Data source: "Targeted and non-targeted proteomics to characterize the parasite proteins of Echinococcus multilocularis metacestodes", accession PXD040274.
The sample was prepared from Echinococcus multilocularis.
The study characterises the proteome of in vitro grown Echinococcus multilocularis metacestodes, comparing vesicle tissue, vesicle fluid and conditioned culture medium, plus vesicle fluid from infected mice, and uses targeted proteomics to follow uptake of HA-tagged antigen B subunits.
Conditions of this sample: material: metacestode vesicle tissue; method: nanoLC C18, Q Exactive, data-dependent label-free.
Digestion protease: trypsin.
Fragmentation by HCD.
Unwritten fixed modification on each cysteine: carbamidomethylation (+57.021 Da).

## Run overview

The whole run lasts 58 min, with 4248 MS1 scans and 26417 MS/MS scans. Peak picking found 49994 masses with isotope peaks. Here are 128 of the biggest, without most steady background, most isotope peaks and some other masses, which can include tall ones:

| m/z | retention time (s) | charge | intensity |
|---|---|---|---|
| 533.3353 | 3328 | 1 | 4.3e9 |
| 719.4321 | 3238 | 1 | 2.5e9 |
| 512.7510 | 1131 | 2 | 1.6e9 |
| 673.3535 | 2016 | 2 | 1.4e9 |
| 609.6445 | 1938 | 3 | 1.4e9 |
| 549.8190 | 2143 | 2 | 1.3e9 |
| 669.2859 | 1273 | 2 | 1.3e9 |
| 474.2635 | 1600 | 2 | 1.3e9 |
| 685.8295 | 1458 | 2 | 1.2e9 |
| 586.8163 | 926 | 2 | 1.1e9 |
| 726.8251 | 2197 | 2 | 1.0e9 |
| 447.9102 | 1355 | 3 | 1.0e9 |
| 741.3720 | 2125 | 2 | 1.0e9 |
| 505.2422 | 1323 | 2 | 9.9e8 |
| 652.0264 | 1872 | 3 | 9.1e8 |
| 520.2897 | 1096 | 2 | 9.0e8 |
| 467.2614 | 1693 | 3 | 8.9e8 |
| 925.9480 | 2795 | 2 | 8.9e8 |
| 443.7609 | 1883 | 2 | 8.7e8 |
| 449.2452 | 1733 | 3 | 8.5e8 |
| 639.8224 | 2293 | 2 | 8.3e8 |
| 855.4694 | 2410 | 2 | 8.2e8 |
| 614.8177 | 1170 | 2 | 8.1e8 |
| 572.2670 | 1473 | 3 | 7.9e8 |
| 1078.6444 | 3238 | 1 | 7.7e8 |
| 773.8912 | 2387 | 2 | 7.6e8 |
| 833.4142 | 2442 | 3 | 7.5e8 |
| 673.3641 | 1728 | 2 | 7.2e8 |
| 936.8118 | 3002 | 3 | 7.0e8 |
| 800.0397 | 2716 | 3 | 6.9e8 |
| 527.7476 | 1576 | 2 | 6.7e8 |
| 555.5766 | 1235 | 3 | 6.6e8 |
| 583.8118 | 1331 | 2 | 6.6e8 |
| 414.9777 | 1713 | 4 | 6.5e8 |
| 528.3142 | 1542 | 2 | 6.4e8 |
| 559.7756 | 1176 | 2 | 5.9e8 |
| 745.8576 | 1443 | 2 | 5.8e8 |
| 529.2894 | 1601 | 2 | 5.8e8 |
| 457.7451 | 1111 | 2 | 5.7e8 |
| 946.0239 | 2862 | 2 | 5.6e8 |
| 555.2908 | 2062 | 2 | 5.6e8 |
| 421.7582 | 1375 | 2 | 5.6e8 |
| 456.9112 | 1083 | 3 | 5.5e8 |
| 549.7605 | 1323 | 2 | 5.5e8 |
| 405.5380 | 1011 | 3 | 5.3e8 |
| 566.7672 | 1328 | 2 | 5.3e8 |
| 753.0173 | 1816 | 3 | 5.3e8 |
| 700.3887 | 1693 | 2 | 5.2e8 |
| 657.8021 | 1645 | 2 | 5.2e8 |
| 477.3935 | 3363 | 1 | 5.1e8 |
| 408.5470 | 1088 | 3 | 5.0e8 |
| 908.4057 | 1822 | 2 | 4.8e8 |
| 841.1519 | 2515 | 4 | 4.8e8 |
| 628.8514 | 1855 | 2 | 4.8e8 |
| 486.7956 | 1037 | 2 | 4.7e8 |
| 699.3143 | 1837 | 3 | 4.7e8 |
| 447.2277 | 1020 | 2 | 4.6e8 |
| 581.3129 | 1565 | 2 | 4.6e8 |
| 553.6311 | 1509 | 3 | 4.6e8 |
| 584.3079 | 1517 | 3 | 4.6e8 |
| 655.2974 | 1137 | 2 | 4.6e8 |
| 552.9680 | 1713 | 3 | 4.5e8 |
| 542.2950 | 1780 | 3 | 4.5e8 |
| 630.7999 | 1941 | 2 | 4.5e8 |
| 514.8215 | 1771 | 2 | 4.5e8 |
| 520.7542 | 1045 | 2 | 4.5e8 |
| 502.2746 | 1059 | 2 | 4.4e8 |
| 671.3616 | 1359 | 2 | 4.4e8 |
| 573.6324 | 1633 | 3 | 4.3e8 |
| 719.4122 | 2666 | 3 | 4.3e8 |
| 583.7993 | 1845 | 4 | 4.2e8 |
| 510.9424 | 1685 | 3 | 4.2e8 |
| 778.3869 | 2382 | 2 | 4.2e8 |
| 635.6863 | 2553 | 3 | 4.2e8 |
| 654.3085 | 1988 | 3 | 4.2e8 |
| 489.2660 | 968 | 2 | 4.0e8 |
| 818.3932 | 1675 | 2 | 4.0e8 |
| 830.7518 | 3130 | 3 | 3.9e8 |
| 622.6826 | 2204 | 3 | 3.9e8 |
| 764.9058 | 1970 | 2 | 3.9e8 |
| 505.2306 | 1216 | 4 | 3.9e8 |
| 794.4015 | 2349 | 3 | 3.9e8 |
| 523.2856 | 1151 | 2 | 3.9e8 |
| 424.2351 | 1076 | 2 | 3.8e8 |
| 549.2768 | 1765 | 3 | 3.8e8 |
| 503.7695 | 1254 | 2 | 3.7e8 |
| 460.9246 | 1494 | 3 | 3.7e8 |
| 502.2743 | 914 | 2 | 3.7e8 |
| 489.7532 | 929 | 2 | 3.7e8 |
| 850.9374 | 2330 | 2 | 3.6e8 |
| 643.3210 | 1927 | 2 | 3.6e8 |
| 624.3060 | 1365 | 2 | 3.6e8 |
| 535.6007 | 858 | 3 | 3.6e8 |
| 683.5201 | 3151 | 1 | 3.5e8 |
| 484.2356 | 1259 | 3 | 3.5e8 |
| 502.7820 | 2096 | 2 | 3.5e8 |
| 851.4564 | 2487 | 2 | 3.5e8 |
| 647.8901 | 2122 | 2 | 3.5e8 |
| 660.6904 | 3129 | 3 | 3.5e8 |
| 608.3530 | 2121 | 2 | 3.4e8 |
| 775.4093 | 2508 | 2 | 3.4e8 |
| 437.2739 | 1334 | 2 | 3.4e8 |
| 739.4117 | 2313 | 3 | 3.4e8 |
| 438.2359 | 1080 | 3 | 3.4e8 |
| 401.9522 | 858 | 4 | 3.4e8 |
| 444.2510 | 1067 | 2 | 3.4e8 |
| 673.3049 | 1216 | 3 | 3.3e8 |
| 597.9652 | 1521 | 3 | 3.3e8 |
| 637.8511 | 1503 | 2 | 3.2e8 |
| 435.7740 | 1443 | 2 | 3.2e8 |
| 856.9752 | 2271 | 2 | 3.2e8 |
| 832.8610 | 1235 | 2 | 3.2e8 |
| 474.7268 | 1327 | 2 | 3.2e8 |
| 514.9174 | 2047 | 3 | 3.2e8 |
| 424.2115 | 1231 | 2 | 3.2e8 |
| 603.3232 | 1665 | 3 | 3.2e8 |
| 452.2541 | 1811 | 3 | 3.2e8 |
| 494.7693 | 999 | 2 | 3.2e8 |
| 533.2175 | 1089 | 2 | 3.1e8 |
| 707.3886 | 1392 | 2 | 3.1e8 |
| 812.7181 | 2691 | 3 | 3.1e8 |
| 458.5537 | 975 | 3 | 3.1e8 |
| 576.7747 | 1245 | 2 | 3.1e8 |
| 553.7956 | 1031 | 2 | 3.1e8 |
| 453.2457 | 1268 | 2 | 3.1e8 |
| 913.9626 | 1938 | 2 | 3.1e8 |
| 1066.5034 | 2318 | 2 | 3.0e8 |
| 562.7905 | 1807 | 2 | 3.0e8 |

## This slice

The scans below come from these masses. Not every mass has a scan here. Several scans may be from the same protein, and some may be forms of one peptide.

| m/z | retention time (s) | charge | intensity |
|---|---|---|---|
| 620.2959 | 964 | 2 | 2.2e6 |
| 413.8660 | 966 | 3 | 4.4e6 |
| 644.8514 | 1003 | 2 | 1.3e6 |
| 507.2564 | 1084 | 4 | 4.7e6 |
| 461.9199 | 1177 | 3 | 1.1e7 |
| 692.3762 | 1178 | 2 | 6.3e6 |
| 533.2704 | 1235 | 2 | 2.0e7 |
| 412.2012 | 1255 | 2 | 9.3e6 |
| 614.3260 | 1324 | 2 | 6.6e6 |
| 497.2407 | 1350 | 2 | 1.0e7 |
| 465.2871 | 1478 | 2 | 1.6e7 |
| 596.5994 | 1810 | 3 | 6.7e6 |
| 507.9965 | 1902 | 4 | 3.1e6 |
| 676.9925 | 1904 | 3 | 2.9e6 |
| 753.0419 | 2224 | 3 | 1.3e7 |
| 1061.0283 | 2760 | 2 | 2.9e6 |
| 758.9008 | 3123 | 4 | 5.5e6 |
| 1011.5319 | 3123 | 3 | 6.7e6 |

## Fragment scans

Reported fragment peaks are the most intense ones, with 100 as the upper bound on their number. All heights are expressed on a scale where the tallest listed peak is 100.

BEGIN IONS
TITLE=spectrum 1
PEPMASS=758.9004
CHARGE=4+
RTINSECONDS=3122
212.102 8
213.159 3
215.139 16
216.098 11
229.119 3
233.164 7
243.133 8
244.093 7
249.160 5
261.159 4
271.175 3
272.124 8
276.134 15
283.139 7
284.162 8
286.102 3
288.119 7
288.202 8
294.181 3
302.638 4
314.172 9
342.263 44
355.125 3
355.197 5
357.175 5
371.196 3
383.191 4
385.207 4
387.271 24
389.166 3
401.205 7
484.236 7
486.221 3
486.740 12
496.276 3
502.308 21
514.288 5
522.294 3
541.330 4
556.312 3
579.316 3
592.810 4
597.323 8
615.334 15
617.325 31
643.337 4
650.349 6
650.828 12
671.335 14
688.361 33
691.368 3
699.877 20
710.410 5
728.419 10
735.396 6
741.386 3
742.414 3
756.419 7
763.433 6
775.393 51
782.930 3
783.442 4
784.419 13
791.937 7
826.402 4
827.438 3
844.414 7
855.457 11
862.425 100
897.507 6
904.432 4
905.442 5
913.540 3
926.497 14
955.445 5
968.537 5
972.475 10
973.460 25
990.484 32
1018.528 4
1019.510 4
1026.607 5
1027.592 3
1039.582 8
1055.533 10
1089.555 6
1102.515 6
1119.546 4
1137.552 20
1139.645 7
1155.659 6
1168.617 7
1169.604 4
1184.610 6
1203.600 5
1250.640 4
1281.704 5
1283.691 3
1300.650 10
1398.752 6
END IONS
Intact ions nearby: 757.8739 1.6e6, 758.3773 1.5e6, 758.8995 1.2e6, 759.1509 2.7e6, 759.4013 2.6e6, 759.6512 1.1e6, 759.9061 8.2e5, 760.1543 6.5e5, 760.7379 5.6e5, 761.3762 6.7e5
Peaks accounted for:
y2 +LR 288.202
y3 +V 387.271
y5 +DD 617.325
y6 +A 688.361
y7 +S 775.393
y8 +S 862.425
y9 +Q 990.484
y10 +F 1137.552
y11 +L 1250.640
b2 +LT 215.139
b6 615.334
b7 +L 728.419
b9 +GK 913.540
b11 +LE 1155.659
b13 +QD 1398.752
b13^2+ 699.877
b14^2+ +L 756.419
b15^2+ +A 791.937
y2-17 271.175
y6-17 671.335
y8-18 844.414
y9-18 972.475
y9-17 973.460
y9-18^2+ 486.740
y10-18 1119.546
b3-18 284.162
b4-18 355.197
b5-18 484.236
b6-18 597.323
b7-18 710.410
b13-17^2+ 691.368
b15-18^2+ 782.930
int(VL) 213.159
int(QS) 216.098
int(DL) 229.119
int(LF-28) 233.164
int(EL) 243.133
int(QD) 244.093
int(LF) 261.159
int(AAE) 272.124
int(FQ) 276.134
int(SAE) 288.119
int(AEL) 314.172
int(QDL) 357.175
int(LAAE) 385.207
int(TSAE) 389.166
int(SAEL) 401.205
int(LEQD) 486.221
Putative peptide: LTSAELLGKLEQDLAAELFQSSADDVLR [near certain]
Source protein: Endophilin B2 (EmuJ_000060900, A0A087VXH4)

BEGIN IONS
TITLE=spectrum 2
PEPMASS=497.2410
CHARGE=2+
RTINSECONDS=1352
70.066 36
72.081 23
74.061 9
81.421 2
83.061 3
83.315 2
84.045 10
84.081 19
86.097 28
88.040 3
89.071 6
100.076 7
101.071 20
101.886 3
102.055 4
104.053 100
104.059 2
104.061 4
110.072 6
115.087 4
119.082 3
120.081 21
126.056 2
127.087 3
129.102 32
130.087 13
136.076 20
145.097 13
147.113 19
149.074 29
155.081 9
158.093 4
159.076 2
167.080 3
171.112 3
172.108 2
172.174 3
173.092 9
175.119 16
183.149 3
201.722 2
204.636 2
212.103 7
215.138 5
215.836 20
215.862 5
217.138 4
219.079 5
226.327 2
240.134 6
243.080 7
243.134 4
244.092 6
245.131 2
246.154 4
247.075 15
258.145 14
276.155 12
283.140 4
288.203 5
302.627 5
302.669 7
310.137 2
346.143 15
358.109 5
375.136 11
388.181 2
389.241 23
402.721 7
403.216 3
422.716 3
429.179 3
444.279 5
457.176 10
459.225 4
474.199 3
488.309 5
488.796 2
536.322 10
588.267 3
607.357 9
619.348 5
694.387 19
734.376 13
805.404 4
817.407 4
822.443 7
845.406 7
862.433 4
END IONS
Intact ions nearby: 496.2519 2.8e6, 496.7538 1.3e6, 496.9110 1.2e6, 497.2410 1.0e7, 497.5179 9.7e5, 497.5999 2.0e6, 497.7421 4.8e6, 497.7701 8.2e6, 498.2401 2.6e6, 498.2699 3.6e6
Peaks accounted for:
y1 +K 147.113
y2 +E 276.155
y3 +L 389.241
y4 +V 488.309
y5 +M 619.348
y6 +D 734.376
y7 +Q 862.433
b3 +MQD 375.136
y1-18 129.102
y1-17 130.087
y2-18 258.145
y7-17 845.406
y7-18^2+ 422.716
b2-17 243.080
b3-17 358.109
int(DMV) 346.143
int(DMVL) 459.225
int(QDMV) 474.199
imm V 72.081
imm E-18 84.045
imm K-17 84.081
imm L/I 86.097
imm D 88.040
imm Q 101.071
imm E 102.055
imm M 104.053
Putative peptide: MQDMVLEK [near certain]
Source protein: Endophilin B2 (EmuJ_000060900, A0A087VXH4)

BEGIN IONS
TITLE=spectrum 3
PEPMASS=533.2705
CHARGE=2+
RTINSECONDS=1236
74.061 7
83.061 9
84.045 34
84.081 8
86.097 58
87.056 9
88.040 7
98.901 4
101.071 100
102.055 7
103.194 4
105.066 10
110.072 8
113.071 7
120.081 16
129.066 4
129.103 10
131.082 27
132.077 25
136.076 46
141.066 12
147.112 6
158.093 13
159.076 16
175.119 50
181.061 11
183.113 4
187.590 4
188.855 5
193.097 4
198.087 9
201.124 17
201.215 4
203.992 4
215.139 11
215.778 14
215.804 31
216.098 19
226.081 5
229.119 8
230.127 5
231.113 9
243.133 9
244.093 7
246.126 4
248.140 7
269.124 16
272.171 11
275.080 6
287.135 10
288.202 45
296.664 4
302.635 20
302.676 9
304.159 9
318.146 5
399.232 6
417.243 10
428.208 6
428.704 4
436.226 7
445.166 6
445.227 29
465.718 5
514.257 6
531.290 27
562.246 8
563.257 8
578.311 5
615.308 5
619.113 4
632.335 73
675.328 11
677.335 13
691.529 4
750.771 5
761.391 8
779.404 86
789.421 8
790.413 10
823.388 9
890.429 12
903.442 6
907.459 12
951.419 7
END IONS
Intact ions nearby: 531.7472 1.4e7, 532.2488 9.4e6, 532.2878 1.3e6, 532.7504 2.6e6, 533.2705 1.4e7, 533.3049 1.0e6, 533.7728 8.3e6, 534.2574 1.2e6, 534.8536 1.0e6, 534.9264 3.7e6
Peaks accounted for:
y1 +R 175.119
y2 +I 288.202
y3 +E 417.243
y4 +N 531.290
y5 +T 632.335
y6 +F 779.404
y7 +Q 907.459
b2 +AS 159.076
b3 +Q 287.135
y1-17 158.093
y3-18 399.232
y4-17 514.257
y5-17 615.308
y6-18 761.391
y7-17 890.429
y7-18^2+ 445.227
b2-18 141.066
b3-18 269.124
a2 131.082
int(SQ-18) 198.087
int(EI-28) 215.139
int(SQ) 216.098
int(NE-18) 226.081
int(EI) 243.133
int(NE) 244.093
imm T 74.061
imm E-18 84.045
imm L/I 86.097
imm N 87.056
imm Q 101.071
imm E 102.055
imm F 120.081
Putative peptide: ASQFTNEIR [near certain]
Source protein: Endophilin B2 (EmuJ_000060900, A0A087VXH4)

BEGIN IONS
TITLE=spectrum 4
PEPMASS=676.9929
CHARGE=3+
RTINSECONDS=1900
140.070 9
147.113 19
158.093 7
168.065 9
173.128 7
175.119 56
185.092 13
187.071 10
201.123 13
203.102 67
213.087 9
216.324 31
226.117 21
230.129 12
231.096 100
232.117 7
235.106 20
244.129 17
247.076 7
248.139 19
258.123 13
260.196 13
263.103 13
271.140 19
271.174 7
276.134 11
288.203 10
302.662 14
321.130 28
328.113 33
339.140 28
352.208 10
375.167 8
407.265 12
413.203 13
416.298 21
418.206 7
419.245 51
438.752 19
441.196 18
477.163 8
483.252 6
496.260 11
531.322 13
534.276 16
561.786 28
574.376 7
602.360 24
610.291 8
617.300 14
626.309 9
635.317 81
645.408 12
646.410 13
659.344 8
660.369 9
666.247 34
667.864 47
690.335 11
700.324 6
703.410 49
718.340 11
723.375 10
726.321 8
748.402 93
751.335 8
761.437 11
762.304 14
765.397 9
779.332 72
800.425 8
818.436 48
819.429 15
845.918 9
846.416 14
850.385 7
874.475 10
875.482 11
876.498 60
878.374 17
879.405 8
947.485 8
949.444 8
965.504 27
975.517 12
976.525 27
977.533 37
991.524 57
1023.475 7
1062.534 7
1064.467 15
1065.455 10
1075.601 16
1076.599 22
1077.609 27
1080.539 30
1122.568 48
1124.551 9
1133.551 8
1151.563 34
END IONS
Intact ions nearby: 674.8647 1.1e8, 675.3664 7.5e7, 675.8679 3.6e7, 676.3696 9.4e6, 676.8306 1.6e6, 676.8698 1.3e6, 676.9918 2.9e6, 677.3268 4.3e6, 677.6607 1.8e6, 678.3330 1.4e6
Peaks accounted for:
y1 +K 147.113
y2 +L 260.196
y3 +R 416.298
y4 +D 531.322
y5 +A 602.360
y6 +T 703.410
y6^2+ 352.208
y7 +D 818.436
y8 +F 965.504
y8^2+ 483.252
y9 +D 1080.539
y10 +A 1151.563
y15^2+ 845.918
b3 +SNH 339.140
b6 +PDD 666.247
b7 +I 779.332
b9 +VA 949.444
b10 +D 1064.467
y7-18 800.425
y8-18 947.485
y10-18 1133.551
b3-18 321.130
b7-17 762.304
a7 751.335
int(PDD) 328.113
int(PDDI) 441.196
y15^2+ iso1 846.416
Putative peptide: SNHPDDIVADFDTADRLK [near certain]
Source protein: Endophilin B2 (EmuJ_000060900, A0A087VXH4)

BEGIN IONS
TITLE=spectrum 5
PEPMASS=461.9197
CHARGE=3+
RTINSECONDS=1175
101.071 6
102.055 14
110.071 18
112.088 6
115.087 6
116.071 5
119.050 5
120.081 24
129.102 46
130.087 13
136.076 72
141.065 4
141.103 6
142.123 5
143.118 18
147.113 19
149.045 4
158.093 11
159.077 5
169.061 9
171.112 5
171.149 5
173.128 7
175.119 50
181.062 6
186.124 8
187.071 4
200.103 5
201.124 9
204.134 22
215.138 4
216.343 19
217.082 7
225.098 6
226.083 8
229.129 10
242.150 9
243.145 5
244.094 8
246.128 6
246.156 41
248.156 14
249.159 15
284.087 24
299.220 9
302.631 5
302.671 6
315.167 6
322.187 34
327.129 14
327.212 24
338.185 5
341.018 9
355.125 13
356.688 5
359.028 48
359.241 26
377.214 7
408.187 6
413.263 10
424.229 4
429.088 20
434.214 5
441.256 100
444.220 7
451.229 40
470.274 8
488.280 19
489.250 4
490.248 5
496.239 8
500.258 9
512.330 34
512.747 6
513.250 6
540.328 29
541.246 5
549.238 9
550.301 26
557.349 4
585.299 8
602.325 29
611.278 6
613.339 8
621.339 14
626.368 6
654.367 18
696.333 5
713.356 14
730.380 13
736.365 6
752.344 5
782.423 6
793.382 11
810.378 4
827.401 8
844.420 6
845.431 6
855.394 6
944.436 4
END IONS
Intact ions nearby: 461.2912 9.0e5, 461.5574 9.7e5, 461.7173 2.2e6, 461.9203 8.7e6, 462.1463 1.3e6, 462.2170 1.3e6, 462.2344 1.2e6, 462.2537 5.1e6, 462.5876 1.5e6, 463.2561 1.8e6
Peaks accounted for:
y1 +R 175.119
y2 +A 246.156
y3 +I 359.241
y4 +E 488.280
y5 +N 602.325
y6 +Q 730.380
y7 +N 844.420
b3 +RGL 327.212
b4 +N 441.256
b5 +V 540.328
b6 +N 654.367
b7 +Q 782.423
b9^2+ +NE 513.250
y1-17 158.093
y2-17 229.129
y4-18 470.274
y5-17 585.299
y6-17 713.356
y6-18^2+ 356.688
y7-17 827.401
b4-17 424.229
a3 299.220
a4 413.263
a5 512.330
a6 626.368
imm Q 101.071
imm E 102.055
imm R-17 112.088
y7 iso1 845.431
Putative peptide: RGLNVNQNEIAR [near certain]
Source protein: Coronin (EmuJ_000258300, A0A087W2Q2)

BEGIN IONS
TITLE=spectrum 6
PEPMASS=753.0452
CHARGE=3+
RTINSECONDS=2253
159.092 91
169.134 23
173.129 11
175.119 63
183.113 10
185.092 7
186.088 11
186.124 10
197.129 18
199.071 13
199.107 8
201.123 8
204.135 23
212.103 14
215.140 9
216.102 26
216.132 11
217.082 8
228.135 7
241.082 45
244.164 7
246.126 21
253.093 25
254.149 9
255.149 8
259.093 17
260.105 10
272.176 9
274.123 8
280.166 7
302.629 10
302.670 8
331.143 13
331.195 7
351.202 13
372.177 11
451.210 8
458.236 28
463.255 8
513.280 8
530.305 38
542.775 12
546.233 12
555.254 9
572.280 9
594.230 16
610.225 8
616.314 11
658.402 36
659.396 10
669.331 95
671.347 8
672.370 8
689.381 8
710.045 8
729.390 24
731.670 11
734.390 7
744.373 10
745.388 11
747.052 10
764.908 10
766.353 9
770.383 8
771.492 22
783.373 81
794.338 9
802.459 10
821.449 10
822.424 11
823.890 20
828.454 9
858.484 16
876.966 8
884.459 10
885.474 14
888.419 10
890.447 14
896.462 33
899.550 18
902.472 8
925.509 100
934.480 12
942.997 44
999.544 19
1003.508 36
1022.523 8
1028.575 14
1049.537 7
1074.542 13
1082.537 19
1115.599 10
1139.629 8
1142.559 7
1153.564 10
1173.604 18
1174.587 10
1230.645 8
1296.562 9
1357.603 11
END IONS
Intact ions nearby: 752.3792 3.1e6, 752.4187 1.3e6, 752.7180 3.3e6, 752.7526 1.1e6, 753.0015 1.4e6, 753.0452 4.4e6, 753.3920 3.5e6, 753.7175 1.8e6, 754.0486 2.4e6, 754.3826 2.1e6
Peaks accounted for:
y1 +R 175.119
y4 +PAD 458.236
y5 +N 572.280
y6 +P 669.331
y7 +N 783.373
y8 +L 896.462
y9 +W 1082.537
y10 +A 1153.564
y16^2+ 876.966
b2 +VC 260.105
b5 +DKL 616.314
b6 +Q 744.373
b8 +SG 888.419
b11 +ITA 1173.604
y5-17 555.254
y7-17 766.353
b10-18^2+ 542.775
b12-18^2+ 671.347
b16-18^2+ 890.447
imm W 159.092
Putative peptide: VCDKLQSGITAWLNPNPADR as its M+2 isotope [near certain]
Source protein: Endophilin B2 (EmuJ_000060900, A0A087VXH4)

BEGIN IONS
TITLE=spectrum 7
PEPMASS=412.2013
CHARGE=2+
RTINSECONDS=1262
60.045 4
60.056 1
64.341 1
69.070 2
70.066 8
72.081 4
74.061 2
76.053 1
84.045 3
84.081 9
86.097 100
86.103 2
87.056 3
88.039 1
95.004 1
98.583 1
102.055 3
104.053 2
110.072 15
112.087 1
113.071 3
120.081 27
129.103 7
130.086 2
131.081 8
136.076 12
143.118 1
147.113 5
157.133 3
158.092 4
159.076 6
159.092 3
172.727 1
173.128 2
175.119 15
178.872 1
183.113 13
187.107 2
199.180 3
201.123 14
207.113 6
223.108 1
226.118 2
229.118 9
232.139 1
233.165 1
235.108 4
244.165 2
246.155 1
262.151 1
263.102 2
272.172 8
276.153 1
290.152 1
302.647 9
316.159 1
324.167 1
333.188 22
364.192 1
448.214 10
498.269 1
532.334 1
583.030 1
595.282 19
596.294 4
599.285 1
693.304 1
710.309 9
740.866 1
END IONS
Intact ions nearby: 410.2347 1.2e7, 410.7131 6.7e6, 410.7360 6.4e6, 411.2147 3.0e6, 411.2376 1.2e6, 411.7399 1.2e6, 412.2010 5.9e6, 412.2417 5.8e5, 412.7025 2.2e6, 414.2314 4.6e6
Peaks accounted for:
y1 +R 175.119
y2 +A 246.155
y3 +S 333.188
y4 +D 448.214
y5 +F 595.282
y6 +D 710.309
b2 +LD 229.118
y1-17 158.092
y3-17 316.159
a2 201.123
int(SA-28) 131.081
int(SA) 159.076
int(DF-28) 235.108
int(DF) 263.102
imm S 60.045
imm L/I 86.097
imm D 88.039
imm R-17 112.087
imm F 120.081
Putative peptide: LDFDSAR [near certain]
Source protein: Endophilin B2 (EmuJ_000060900, A0A087VXH4)

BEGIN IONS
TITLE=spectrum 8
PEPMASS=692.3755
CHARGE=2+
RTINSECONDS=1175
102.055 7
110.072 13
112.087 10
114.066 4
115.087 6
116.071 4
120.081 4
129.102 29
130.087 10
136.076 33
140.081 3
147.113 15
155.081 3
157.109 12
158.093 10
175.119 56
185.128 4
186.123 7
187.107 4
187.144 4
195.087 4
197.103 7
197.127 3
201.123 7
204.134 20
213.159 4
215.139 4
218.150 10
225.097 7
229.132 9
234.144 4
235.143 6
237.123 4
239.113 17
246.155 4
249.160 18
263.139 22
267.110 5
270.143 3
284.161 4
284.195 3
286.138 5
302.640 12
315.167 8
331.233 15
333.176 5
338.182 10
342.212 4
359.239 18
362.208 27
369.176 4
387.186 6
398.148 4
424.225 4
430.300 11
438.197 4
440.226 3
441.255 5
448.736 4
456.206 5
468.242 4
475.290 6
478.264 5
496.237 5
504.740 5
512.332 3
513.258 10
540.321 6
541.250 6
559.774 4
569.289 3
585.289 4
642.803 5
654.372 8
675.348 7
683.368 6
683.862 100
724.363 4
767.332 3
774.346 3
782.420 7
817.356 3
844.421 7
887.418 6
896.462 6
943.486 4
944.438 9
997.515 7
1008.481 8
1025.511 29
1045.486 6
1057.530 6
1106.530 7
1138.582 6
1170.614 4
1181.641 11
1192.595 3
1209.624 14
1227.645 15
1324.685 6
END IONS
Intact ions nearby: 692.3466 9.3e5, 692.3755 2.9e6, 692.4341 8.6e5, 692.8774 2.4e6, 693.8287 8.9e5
Same neutral mass as scan 5, at another charge and at about the same time. Recurring here: that scan's b5, b6, b7, b9^2+, y1, y2, y3 and y7.
Peaks accounted for:
y1 +R 175.119
y2 +A 246.155
y3 +I 359.239
y7 844.421
y8 +V 943.486
y9 +N 1057.530
y10 +L 1170.614
y11 +G 1227.645
b4 441.255
b5 +V 540.321
b6 +N 654.372
b7 +Q 782.420
b8 +N 896.462
b8^2+ 448.736
b9 +E 1025.511
b9^2+ 513.258
b10 +I 1138.582
b11 +A 1209.624
y1-18 157.109
y1-17 158.093
y2-17 229.132
y3-17 342.212
y5-17 585.289
b2-17 197.103
b4-17 424.225
b8-17^2+ 440.226
b9-17 1008.481
b9-17^2+ 504.740
b11-17 1192.595
a9 997.515
prec-18^2+ 683.368
prec-17^2+ 683.862
int(IA) 185.128
imm E 102.055
imm R-17 112.087
Putative peptide: RGLNVNQNEIAR [near certain]
Source protein: Coronin (EmuJ_000258300, A0A087W2Q2)

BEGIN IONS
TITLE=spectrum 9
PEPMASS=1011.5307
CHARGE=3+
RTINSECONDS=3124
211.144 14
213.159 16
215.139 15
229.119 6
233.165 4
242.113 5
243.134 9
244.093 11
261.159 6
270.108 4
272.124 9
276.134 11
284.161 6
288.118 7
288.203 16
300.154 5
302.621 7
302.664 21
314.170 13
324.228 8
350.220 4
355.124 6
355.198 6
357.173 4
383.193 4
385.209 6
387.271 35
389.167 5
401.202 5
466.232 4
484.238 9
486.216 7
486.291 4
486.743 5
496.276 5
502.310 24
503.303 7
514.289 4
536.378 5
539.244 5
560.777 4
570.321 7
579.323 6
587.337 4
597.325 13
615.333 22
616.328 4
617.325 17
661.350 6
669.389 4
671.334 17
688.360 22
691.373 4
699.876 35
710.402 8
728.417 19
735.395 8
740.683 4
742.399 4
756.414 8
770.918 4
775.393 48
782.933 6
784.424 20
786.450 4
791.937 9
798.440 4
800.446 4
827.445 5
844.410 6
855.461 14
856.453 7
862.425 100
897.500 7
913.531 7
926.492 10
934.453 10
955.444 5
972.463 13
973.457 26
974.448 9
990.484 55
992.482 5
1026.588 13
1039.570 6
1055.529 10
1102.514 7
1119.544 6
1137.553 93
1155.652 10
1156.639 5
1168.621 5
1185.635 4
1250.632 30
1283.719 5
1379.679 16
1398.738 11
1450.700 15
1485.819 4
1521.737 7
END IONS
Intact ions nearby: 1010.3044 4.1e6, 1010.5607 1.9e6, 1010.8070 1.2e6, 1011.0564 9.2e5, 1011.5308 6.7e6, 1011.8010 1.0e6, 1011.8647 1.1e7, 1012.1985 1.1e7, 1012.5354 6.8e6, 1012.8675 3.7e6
The same neutral mass as scan 1, at another charge and at about the same time. The peaks in common include that scan's y3, y5, y6, y7, y8, y9, y10 and y11.
Peaks accounted for:
y2 +LR 288.203
y3 +V 387.271
y5 +DD 617.325
y6 +A 688.360
y7 +S 775.393
y8 +S 862.425
y9 +Q 990.484
y10 +F 1137.553
y11 +L 1250.632
y12 +E 1379.679
y13 +A 1450.700
y14 +A 1521.737
b2 +LT 215.139
b6 615.333
b7 +L 728.417
b9 +GK 913.531
b11 +LE 1155.652
b12 +Q 1283.719
b13 +D 1398.738
b13^2+ 699.876
b14^2+ +L 756.414
b15^2+ +A 791.937
y6-17 671.334
y8-18 844.410
y9-18 972.463
y9-17 973.457
y9-18^2+ 486.743
y10-18 1119.544
b3-18 284.161
b4-18 355.198
b5-18 484.238
b6-18 597.325
b7-18 710.402
b15-18^2+ 782.933
a6 587.337
int(VL) 213.159
int(DL) 229.119
int(LF-28) 233.165
int(EL) 243.134
int(QD) 244.093
int(LF) 261.159
int(SAE-18) 270.108
int(AAE) 272.124
int(FQ) 276.134
int(SAE) 288.118
int(DLA) 300.154
int(AEL) 314.170
int(QDL) 357.173
int(LAAE) 385.209
int(TSAE) 389.167
int(SAEL) 401.202
int(LEQD) 486.216
Putative peptide: LTSAELLGKLEQDLAAELFQSSADDVLR [near certain]
Source protein: Endophilin B2 (EmuJ_000060900, A0A087VXH4)

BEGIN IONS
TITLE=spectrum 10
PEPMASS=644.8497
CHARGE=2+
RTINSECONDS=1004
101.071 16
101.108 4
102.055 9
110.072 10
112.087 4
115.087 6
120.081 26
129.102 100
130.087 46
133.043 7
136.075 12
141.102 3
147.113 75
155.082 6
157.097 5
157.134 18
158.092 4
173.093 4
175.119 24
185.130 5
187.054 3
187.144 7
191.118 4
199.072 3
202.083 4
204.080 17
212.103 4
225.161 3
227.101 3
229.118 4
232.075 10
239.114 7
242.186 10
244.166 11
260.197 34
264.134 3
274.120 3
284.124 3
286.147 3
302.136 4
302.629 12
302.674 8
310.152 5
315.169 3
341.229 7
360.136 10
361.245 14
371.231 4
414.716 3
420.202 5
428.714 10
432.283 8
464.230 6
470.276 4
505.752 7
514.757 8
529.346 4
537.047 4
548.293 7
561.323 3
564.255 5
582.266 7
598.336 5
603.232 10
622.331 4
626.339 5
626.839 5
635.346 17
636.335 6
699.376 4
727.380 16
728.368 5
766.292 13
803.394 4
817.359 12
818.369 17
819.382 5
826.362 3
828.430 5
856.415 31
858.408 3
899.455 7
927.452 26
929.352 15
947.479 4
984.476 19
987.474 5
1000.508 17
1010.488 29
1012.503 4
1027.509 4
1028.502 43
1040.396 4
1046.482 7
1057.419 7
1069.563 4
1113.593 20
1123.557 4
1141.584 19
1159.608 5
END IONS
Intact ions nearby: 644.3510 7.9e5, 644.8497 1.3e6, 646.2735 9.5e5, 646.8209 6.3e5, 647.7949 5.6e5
Peaks accounted for: no ion series assigned
Putative peptide: no confident match

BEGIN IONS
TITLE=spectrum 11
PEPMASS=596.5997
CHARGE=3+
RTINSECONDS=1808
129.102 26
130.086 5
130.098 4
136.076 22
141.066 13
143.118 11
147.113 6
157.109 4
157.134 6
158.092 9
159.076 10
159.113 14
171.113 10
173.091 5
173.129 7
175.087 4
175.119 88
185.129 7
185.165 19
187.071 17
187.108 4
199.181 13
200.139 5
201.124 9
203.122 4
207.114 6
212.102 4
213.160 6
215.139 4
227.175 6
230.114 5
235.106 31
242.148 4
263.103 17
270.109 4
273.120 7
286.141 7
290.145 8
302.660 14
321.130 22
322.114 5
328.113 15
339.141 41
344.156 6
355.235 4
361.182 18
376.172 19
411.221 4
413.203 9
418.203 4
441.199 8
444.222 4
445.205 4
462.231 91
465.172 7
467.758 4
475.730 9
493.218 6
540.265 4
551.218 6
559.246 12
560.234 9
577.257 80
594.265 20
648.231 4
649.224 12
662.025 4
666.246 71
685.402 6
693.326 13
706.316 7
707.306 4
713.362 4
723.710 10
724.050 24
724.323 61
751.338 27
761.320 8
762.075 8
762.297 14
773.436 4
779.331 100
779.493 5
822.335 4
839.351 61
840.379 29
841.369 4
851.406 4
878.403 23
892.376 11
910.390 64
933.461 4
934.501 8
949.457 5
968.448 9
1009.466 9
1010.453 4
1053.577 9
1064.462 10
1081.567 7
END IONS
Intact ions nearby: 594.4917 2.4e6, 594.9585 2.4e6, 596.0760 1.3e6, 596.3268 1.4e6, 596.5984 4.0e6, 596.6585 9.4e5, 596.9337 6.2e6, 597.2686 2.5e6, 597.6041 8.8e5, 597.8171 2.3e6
Relative to scan 4, this peptide measures about 241.18 Da lighter. The peaks in common include scan 4's b3, b6, b7 and b10. Moved by the same mass: that scan's y3 to 175.119 (y1 here), y4 to 290.145 (y2 here), y5 to 361.182 (y3 here), y6 to 462.231 (y4 here), y7 to 577.257 (y5 here).
Peaks accounted for:
y1 +R 175.119
y2 +D 290.145
y3 +A 361.182
y4 +T 462.231
y5 +D 577.257
y6 +F 724.323
y7 +D 839.351
y8 +A 910.390
y9 +V 1009.466
b3 +SNH 339.141
b5 +PD 551.218
b6 +D 666.246
b7 +I 779.331
b8 +V 878.403
b10 +AD 1064.462
y1-18 157.109
y1-17 158.092
y2-17 273.120
y3-17 344.156
y4-18 444.222
y4-17 445.205
y5-18 559.246
y5-17 560.234
y6-18 706.316
y6-17 707.306
y8-18 892.376
b3-18 321.130
b3-17 322.114
b6-18 648.231
b6-17 649.224
b7-18 761.320
b7-17 762.297
a7 751.338
int(VA-28) 143.118
int(AD-28) 159.076
int(VA) 171.113
int(TA) 173.091
int(IV-28) 185.165
int(AD) 187.071
int(IV) 213.160
int(DF-28) 235.106
int(DF) 263.103
int(VAD) 286.141
int(PDD) 328.113
int(PDDI) 441.199
int(HPDD) 465.172
int(PDDIV) 540.265
Putative peptide: SNHPDDIVADFDTADR [near certain]
Source protein: Endophilin B2 (EmuJ_000060900, A0A087VXH4)

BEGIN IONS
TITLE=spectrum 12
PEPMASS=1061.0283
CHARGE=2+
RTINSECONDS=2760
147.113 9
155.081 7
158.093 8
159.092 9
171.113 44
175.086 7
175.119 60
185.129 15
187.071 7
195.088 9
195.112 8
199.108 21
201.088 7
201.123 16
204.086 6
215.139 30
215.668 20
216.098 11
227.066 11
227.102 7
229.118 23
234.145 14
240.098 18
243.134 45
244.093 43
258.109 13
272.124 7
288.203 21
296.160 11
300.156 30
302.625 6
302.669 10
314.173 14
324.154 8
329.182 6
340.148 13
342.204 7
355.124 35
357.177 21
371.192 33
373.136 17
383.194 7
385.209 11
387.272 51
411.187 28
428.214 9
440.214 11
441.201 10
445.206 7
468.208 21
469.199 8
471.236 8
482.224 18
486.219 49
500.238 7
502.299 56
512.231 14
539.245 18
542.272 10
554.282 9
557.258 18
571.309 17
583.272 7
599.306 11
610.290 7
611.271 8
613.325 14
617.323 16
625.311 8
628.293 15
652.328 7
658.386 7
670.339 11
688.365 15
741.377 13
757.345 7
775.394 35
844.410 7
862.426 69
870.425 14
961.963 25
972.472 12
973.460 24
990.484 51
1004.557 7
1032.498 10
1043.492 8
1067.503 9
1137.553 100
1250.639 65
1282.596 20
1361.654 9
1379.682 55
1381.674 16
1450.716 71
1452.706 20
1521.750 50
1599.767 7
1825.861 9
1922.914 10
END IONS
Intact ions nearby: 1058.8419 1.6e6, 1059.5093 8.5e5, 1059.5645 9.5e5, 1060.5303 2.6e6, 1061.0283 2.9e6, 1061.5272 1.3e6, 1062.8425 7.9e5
Peaks accounted for:
y1 +R 175.119
y2 +L 288.203
y3 +V 387.272
y4 +D 502.299
y5 +D 617.323
y6 +A 688.365
y7 +S 775.394
y8 +S 862.426
y9 +Q 990.484
y10 +F 1137.553
y11 +L 1250.639
y12 +E 1379.682
y13 +A 1450.716
y14 +A 1521.750
b2 +LE 243.134
b3 +Q 371.192
b4 +D 486.219
b5 +L 599.306
b6 +A 670.339
b7 +A 741.377
b8 +E 870.425
y1-17 158.093
y8-18 844.410
y9-18 972.472
y9-17 973.460
b4-18 468.208
b6-18 652.328
a2 215.139
a5 571.309
int(LA) 185.129
int(AD) 187.071
int(AE) 201.088
int(DL-28) 201.123
int(QS) 216.098
int(DL) 229.118
int(EQ-18) 240.098
int(QD) 244.093
int(EQ) 258.109
int(AAE) 272.124
int(AEL-18) 296.160
int(DLA) 300.156
int(AEL) 314.173
int(EQD-18) 355.124
int(QDL) 357.177
int(EQD) 373.136
int(LAAE) 385.209
int(QDLA) 428.214
Putative peptide: LEQDLAAELFQSSADDVLR as its M+1 isotope [near certain]
Source protein: Endophilin B2 (EmuJ_000060900, A0A087VXH4)

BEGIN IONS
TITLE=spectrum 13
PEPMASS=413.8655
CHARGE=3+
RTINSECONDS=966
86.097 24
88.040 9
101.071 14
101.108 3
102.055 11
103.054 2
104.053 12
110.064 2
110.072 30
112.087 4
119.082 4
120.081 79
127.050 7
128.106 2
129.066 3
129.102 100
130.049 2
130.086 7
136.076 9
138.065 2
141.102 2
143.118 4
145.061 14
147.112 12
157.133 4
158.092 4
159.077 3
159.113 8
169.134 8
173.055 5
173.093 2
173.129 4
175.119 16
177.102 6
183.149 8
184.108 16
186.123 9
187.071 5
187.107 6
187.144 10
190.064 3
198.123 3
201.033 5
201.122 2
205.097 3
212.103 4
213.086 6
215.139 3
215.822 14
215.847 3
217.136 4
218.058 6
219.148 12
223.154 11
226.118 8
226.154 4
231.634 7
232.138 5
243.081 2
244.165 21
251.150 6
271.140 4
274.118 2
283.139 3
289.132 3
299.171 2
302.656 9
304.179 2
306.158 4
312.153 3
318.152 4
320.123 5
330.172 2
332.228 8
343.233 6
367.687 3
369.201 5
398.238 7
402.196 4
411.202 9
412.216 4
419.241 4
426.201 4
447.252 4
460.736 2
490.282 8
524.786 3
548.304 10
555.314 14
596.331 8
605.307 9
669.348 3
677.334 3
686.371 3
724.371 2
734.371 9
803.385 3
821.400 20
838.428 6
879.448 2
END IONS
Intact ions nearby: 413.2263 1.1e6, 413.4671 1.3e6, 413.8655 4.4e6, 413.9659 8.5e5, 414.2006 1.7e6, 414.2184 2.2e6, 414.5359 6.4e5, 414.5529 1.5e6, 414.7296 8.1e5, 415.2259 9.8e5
Peaks accounted for:
y1 +K 147.112
y3 +GK 332.228
y4 +D 447.252
y5 +T 548.304
y7 +GE 734.371
y7^2+ 367.687
y8 +S 821.400
y8^2+ 411.202
y9^2+ +V 460.736
b2 +DG 173.055
b3 +F 320.123
y1-18 129.102
y1-17 130.086
y6-18^2+ 330.172
y8-18 803.385
y8-18^2+ 402.196
a1 88.040
a2 145.061
imm K 101.108
imm E 102.055
imm F 120.081
Putative peptide: DGFVSGETDGKK [near certain]
Source protein: Coronin (EmuJ_000258300, A0A087W2Q2)

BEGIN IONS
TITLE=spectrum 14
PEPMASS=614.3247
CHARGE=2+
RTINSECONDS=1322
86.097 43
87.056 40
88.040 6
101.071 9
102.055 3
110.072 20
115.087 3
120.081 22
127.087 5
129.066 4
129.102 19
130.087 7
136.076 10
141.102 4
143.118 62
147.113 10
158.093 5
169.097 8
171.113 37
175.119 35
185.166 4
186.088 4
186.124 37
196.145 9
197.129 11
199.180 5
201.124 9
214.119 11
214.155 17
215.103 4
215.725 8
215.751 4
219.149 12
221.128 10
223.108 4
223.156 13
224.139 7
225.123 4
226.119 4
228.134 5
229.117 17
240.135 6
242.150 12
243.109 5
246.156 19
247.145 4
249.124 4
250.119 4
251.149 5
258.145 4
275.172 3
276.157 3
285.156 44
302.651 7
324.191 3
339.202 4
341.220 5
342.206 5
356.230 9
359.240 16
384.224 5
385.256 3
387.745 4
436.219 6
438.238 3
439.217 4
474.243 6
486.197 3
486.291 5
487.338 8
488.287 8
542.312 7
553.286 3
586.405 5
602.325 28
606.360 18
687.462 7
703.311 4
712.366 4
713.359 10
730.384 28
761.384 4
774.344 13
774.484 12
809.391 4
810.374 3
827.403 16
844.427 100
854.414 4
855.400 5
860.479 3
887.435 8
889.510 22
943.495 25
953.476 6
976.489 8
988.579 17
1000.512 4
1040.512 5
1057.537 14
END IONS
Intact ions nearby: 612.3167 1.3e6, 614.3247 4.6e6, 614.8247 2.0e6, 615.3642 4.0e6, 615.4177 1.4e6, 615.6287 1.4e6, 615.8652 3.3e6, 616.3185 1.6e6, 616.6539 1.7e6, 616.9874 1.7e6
Against scan 8, the neutral mass is about 156.10 Da lighter. Shared peaks include that scan's y1, y2, y3, y7, y8 and y9. Shifted by that mass: that scan's b4 to 285.156 (b3 here), b5 to 384.224 (b4 here).
Peaks accounted for:
y1 +R 175.119
y2 +A 246.156
y3 +I 359.240
y4 +E 488.287
y5 +N 602.325
y6 +Q 730.384
y7 +N 844.427
y8 +V 943.495
y9 +N 1057.537
b2 +GL 171.113
b3 +N 285.156
b4 +V 384.224
y1-17 158.093
y6-17 713.359
y7-17 827.403
y9-17 1040.512
a2 143.118
a4 356.230
int(NV-28) 186.124
int(NV) 214.119
int(LN) 228.134
int(NQ) 243.109
int(NQNE) 486.197
imm L/I 86.097
imm N 87.056
imm Q 101.071
imm E 102.055
Putative peptide: GLNVNQNEIAR [near certain]
Source protein: Coronin (EmuJ_000258300, A0A087W2Q2)

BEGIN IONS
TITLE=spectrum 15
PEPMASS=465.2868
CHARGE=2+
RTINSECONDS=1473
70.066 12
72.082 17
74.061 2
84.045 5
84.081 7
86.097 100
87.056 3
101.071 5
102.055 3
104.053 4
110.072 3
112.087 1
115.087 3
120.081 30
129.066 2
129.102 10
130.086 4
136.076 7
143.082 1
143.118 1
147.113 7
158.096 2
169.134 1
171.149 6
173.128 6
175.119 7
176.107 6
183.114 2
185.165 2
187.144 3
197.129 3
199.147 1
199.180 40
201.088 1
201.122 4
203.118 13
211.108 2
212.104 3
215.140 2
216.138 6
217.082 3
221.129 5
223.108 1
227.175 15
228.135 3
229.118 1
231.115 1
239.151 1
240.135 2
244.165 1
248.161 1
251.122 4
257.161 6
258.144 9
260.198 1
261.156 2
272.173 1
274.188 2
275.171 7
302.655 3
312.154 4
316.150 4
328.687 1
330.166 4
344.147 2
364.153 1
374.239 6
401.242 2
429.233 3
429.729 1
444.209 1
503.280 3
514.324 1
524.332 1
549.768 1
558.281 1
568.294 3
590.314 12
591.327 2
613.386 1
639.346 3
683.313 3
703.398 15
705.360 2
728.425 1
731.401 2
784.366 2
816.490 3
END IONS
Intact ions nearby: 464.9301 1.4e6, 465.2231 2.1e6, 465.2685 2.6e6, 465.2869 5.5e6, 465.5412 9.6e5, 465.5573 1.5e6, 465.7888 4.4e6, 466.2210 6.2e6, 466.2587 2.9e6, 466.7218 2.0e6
Peaks accounted for:
y1 +K 147.113
y2 +Q 275.171
y3 +V 374.239
y4 +E 503.280
y5 +S 590.314
y6 +I 703.398
y7 +L 816.490
b2 +LL 227.175
y1-18 129.102
y1-17 130.086
y2-18 257.161
y2-17 258.144
a2 199.180
int(IS-28) 173.128
int(IS-18) 183.114
int(IS) 201.122
int(EV-18) 211.108
int(SE) 217.082
int(VQ) 228.135
int(EV) 229.118
int(ISE-18) 312.154
int(SEV) 316.150
int(ISE) 330.166
int(ISEV) 429.233
int(SEVQ) 444.209
imm V 72.082
imm E-18 84.045
imm K-17 84.081
imm L/I 86.097
imm Q 101.071
imm E 102.055
Putative peptide: LLISEVQK [near certain]
Source protein: Endophilin B2 (EmuJ_000060900, A0A087VXH4)
Probable second peptide in the scan: FTDYMVR, charge 2, m/z 466.22; its peaks: y1 175.119, y2 274.188, b3 364.153, y4 568.294, y5 683.313, y6 784.366

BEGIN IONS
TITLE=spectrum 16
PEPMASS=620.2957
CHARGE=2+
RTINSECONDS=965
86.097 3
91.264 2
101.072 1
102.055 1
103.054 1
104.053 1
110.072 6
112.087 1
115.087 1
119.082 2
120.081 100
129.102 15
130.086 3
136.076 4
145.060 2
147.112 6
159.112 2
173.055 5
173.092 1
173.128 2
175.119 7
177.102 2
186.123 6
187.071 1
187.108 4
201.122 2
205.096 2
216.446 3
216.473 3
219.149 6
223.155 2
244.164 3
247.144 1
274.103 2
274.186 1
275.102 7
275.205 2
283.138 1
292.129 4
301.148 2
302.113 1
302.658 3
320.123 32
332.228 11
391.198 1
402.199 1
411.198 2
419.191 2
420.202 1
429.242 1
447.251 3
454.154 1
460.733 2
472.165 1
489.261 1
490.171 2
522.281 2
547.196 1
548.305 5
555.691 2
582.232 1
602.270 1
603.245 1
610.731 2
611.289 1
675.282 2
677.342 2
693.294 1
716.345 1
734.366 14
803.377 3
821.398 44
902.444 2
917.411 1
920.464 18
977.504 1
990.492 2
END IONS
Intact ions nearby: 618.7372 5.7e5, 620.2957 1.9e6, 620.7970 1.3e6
Same neutral mass as scan 13, in a different charge state and at about the same time. Recurring here: scan 13's y1, y3, y4, y5, y7, y8, y8^2+ and y9^2+.
Peaks accounted for:
y1 +K 147.112
y2 +K 275.205
y3 +G 332.228
y4 +D 447.251
y5 +T 548.305
y6 +E 677.342
y7 +G 734.366
y8 +S 821.398
y8^2+ 411.198
y9 +V 920.464
y9^2+ 460.733
b2 +DG 173.055
b3 +F 320.123
b4 +V 419.191
y1-18 129.102
y1-17 130.086
y4-18 429.242
y8-18^2+ 402.199
b3-18 302.113
a2 145.060
a3 292.129
a4 391.198
prec-18^2+ 611.289
int(VS-28) 159.112
int(GF-28) 177.102
int(GK) 186.123
int(GE) 187.071
int(VS) 187.108
int(GF) 205.096
int(FV-28) 219.149
int(FV) 247.144
int(SGE) 274.103
int(DGK) 301.148
imm E 102.055
imm F 120.081
Putative peptide: DGFVSGETDGKK [near certain]
Source protein: Coronin (EmuJ_000258300, A0A087W2Q2)

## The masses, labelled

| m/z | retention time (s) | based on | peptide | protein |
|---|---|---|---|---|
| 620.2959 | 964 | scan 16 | DGFVSGETDGKK | Coronin (A0A087W2Q2) |
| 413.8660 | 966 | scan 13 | DGFVSGETDGKK | Coronin (A0A087W2Q2) |
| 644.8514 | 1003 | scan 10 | no label | - |
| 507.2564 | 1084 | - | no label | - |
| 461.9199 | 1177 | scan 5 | RGLNVNQNEIAR | Coronin (A0A087W2Q2) |
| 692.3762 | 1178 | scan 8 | RGLNVNQNEIAR | Coronin (A0A087W2Q2) |
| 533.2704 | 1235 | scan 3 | ASQFTNEIR | Endophilin B2 (A0A087VXH4) |
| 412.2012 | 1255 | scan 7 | LDFDSAR | Endophilin B2 (A0A087VXH4) |
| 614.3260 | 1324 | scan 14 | GLNVNQNEIAR | Coronin (A0A087W2Q2) |
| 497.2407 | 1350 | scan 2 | MQDMVLEK | Endophilin B2 (A0A087VXH4) |
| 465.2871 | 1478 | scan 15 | LLISEVQK | Endophilin B2 (A0A087VXH4) |
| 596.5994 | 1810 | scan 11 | SNHPDDIVADFDTADR | Endophilin B2 (A0A087VXH4) |
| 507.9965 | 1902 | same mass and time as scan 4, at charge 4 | SNHPDDIVADFDTADRLK | Endophilin B2 (A0A087VXH4) |
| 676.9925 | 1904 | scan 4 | SNHPDDIVADFDTADRLK | Endophilin B2 (A0A087VXH4) |
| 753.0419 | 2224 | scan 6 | VCDKLQSGITAWLNPNPADR as its M+2 isotope | Endophilin B2 (A0A087VXH4) |
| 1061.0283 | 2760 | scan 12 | LEQDLAAELFQSSADDVLR as its M+1 isotope | Endophilin B2 (A0A087VXH4) |
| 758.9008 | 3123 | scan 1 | LTSAELLGKLEQDLAAELFQSSADDVLR | Endophilin B2 (A0A087VXH4) |
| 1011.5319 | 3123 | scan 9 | LTSAELLGKLEQDLAAELFQSSADDVLR | Endophilin B2 (A0A087VXH4) |

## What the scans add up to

- Scans 1, 2, 3, 4, 6, 7, 9, 11, 12 and 15: 9 peptides of Endophilin B2 (EmuJ_000060900, A0A087VXH4). These scans cover residues 18-26, 32-49, 51-78, 87-114, 133-140 and 169-175 of its 258 residues.
- Scans 5, 8, 13, 14 and 16: 3 peptides of Coronin (EmuJ_000258300, A0A087W2Q2). These scans cover residues 344-355 and 414-425 of its 525 residues.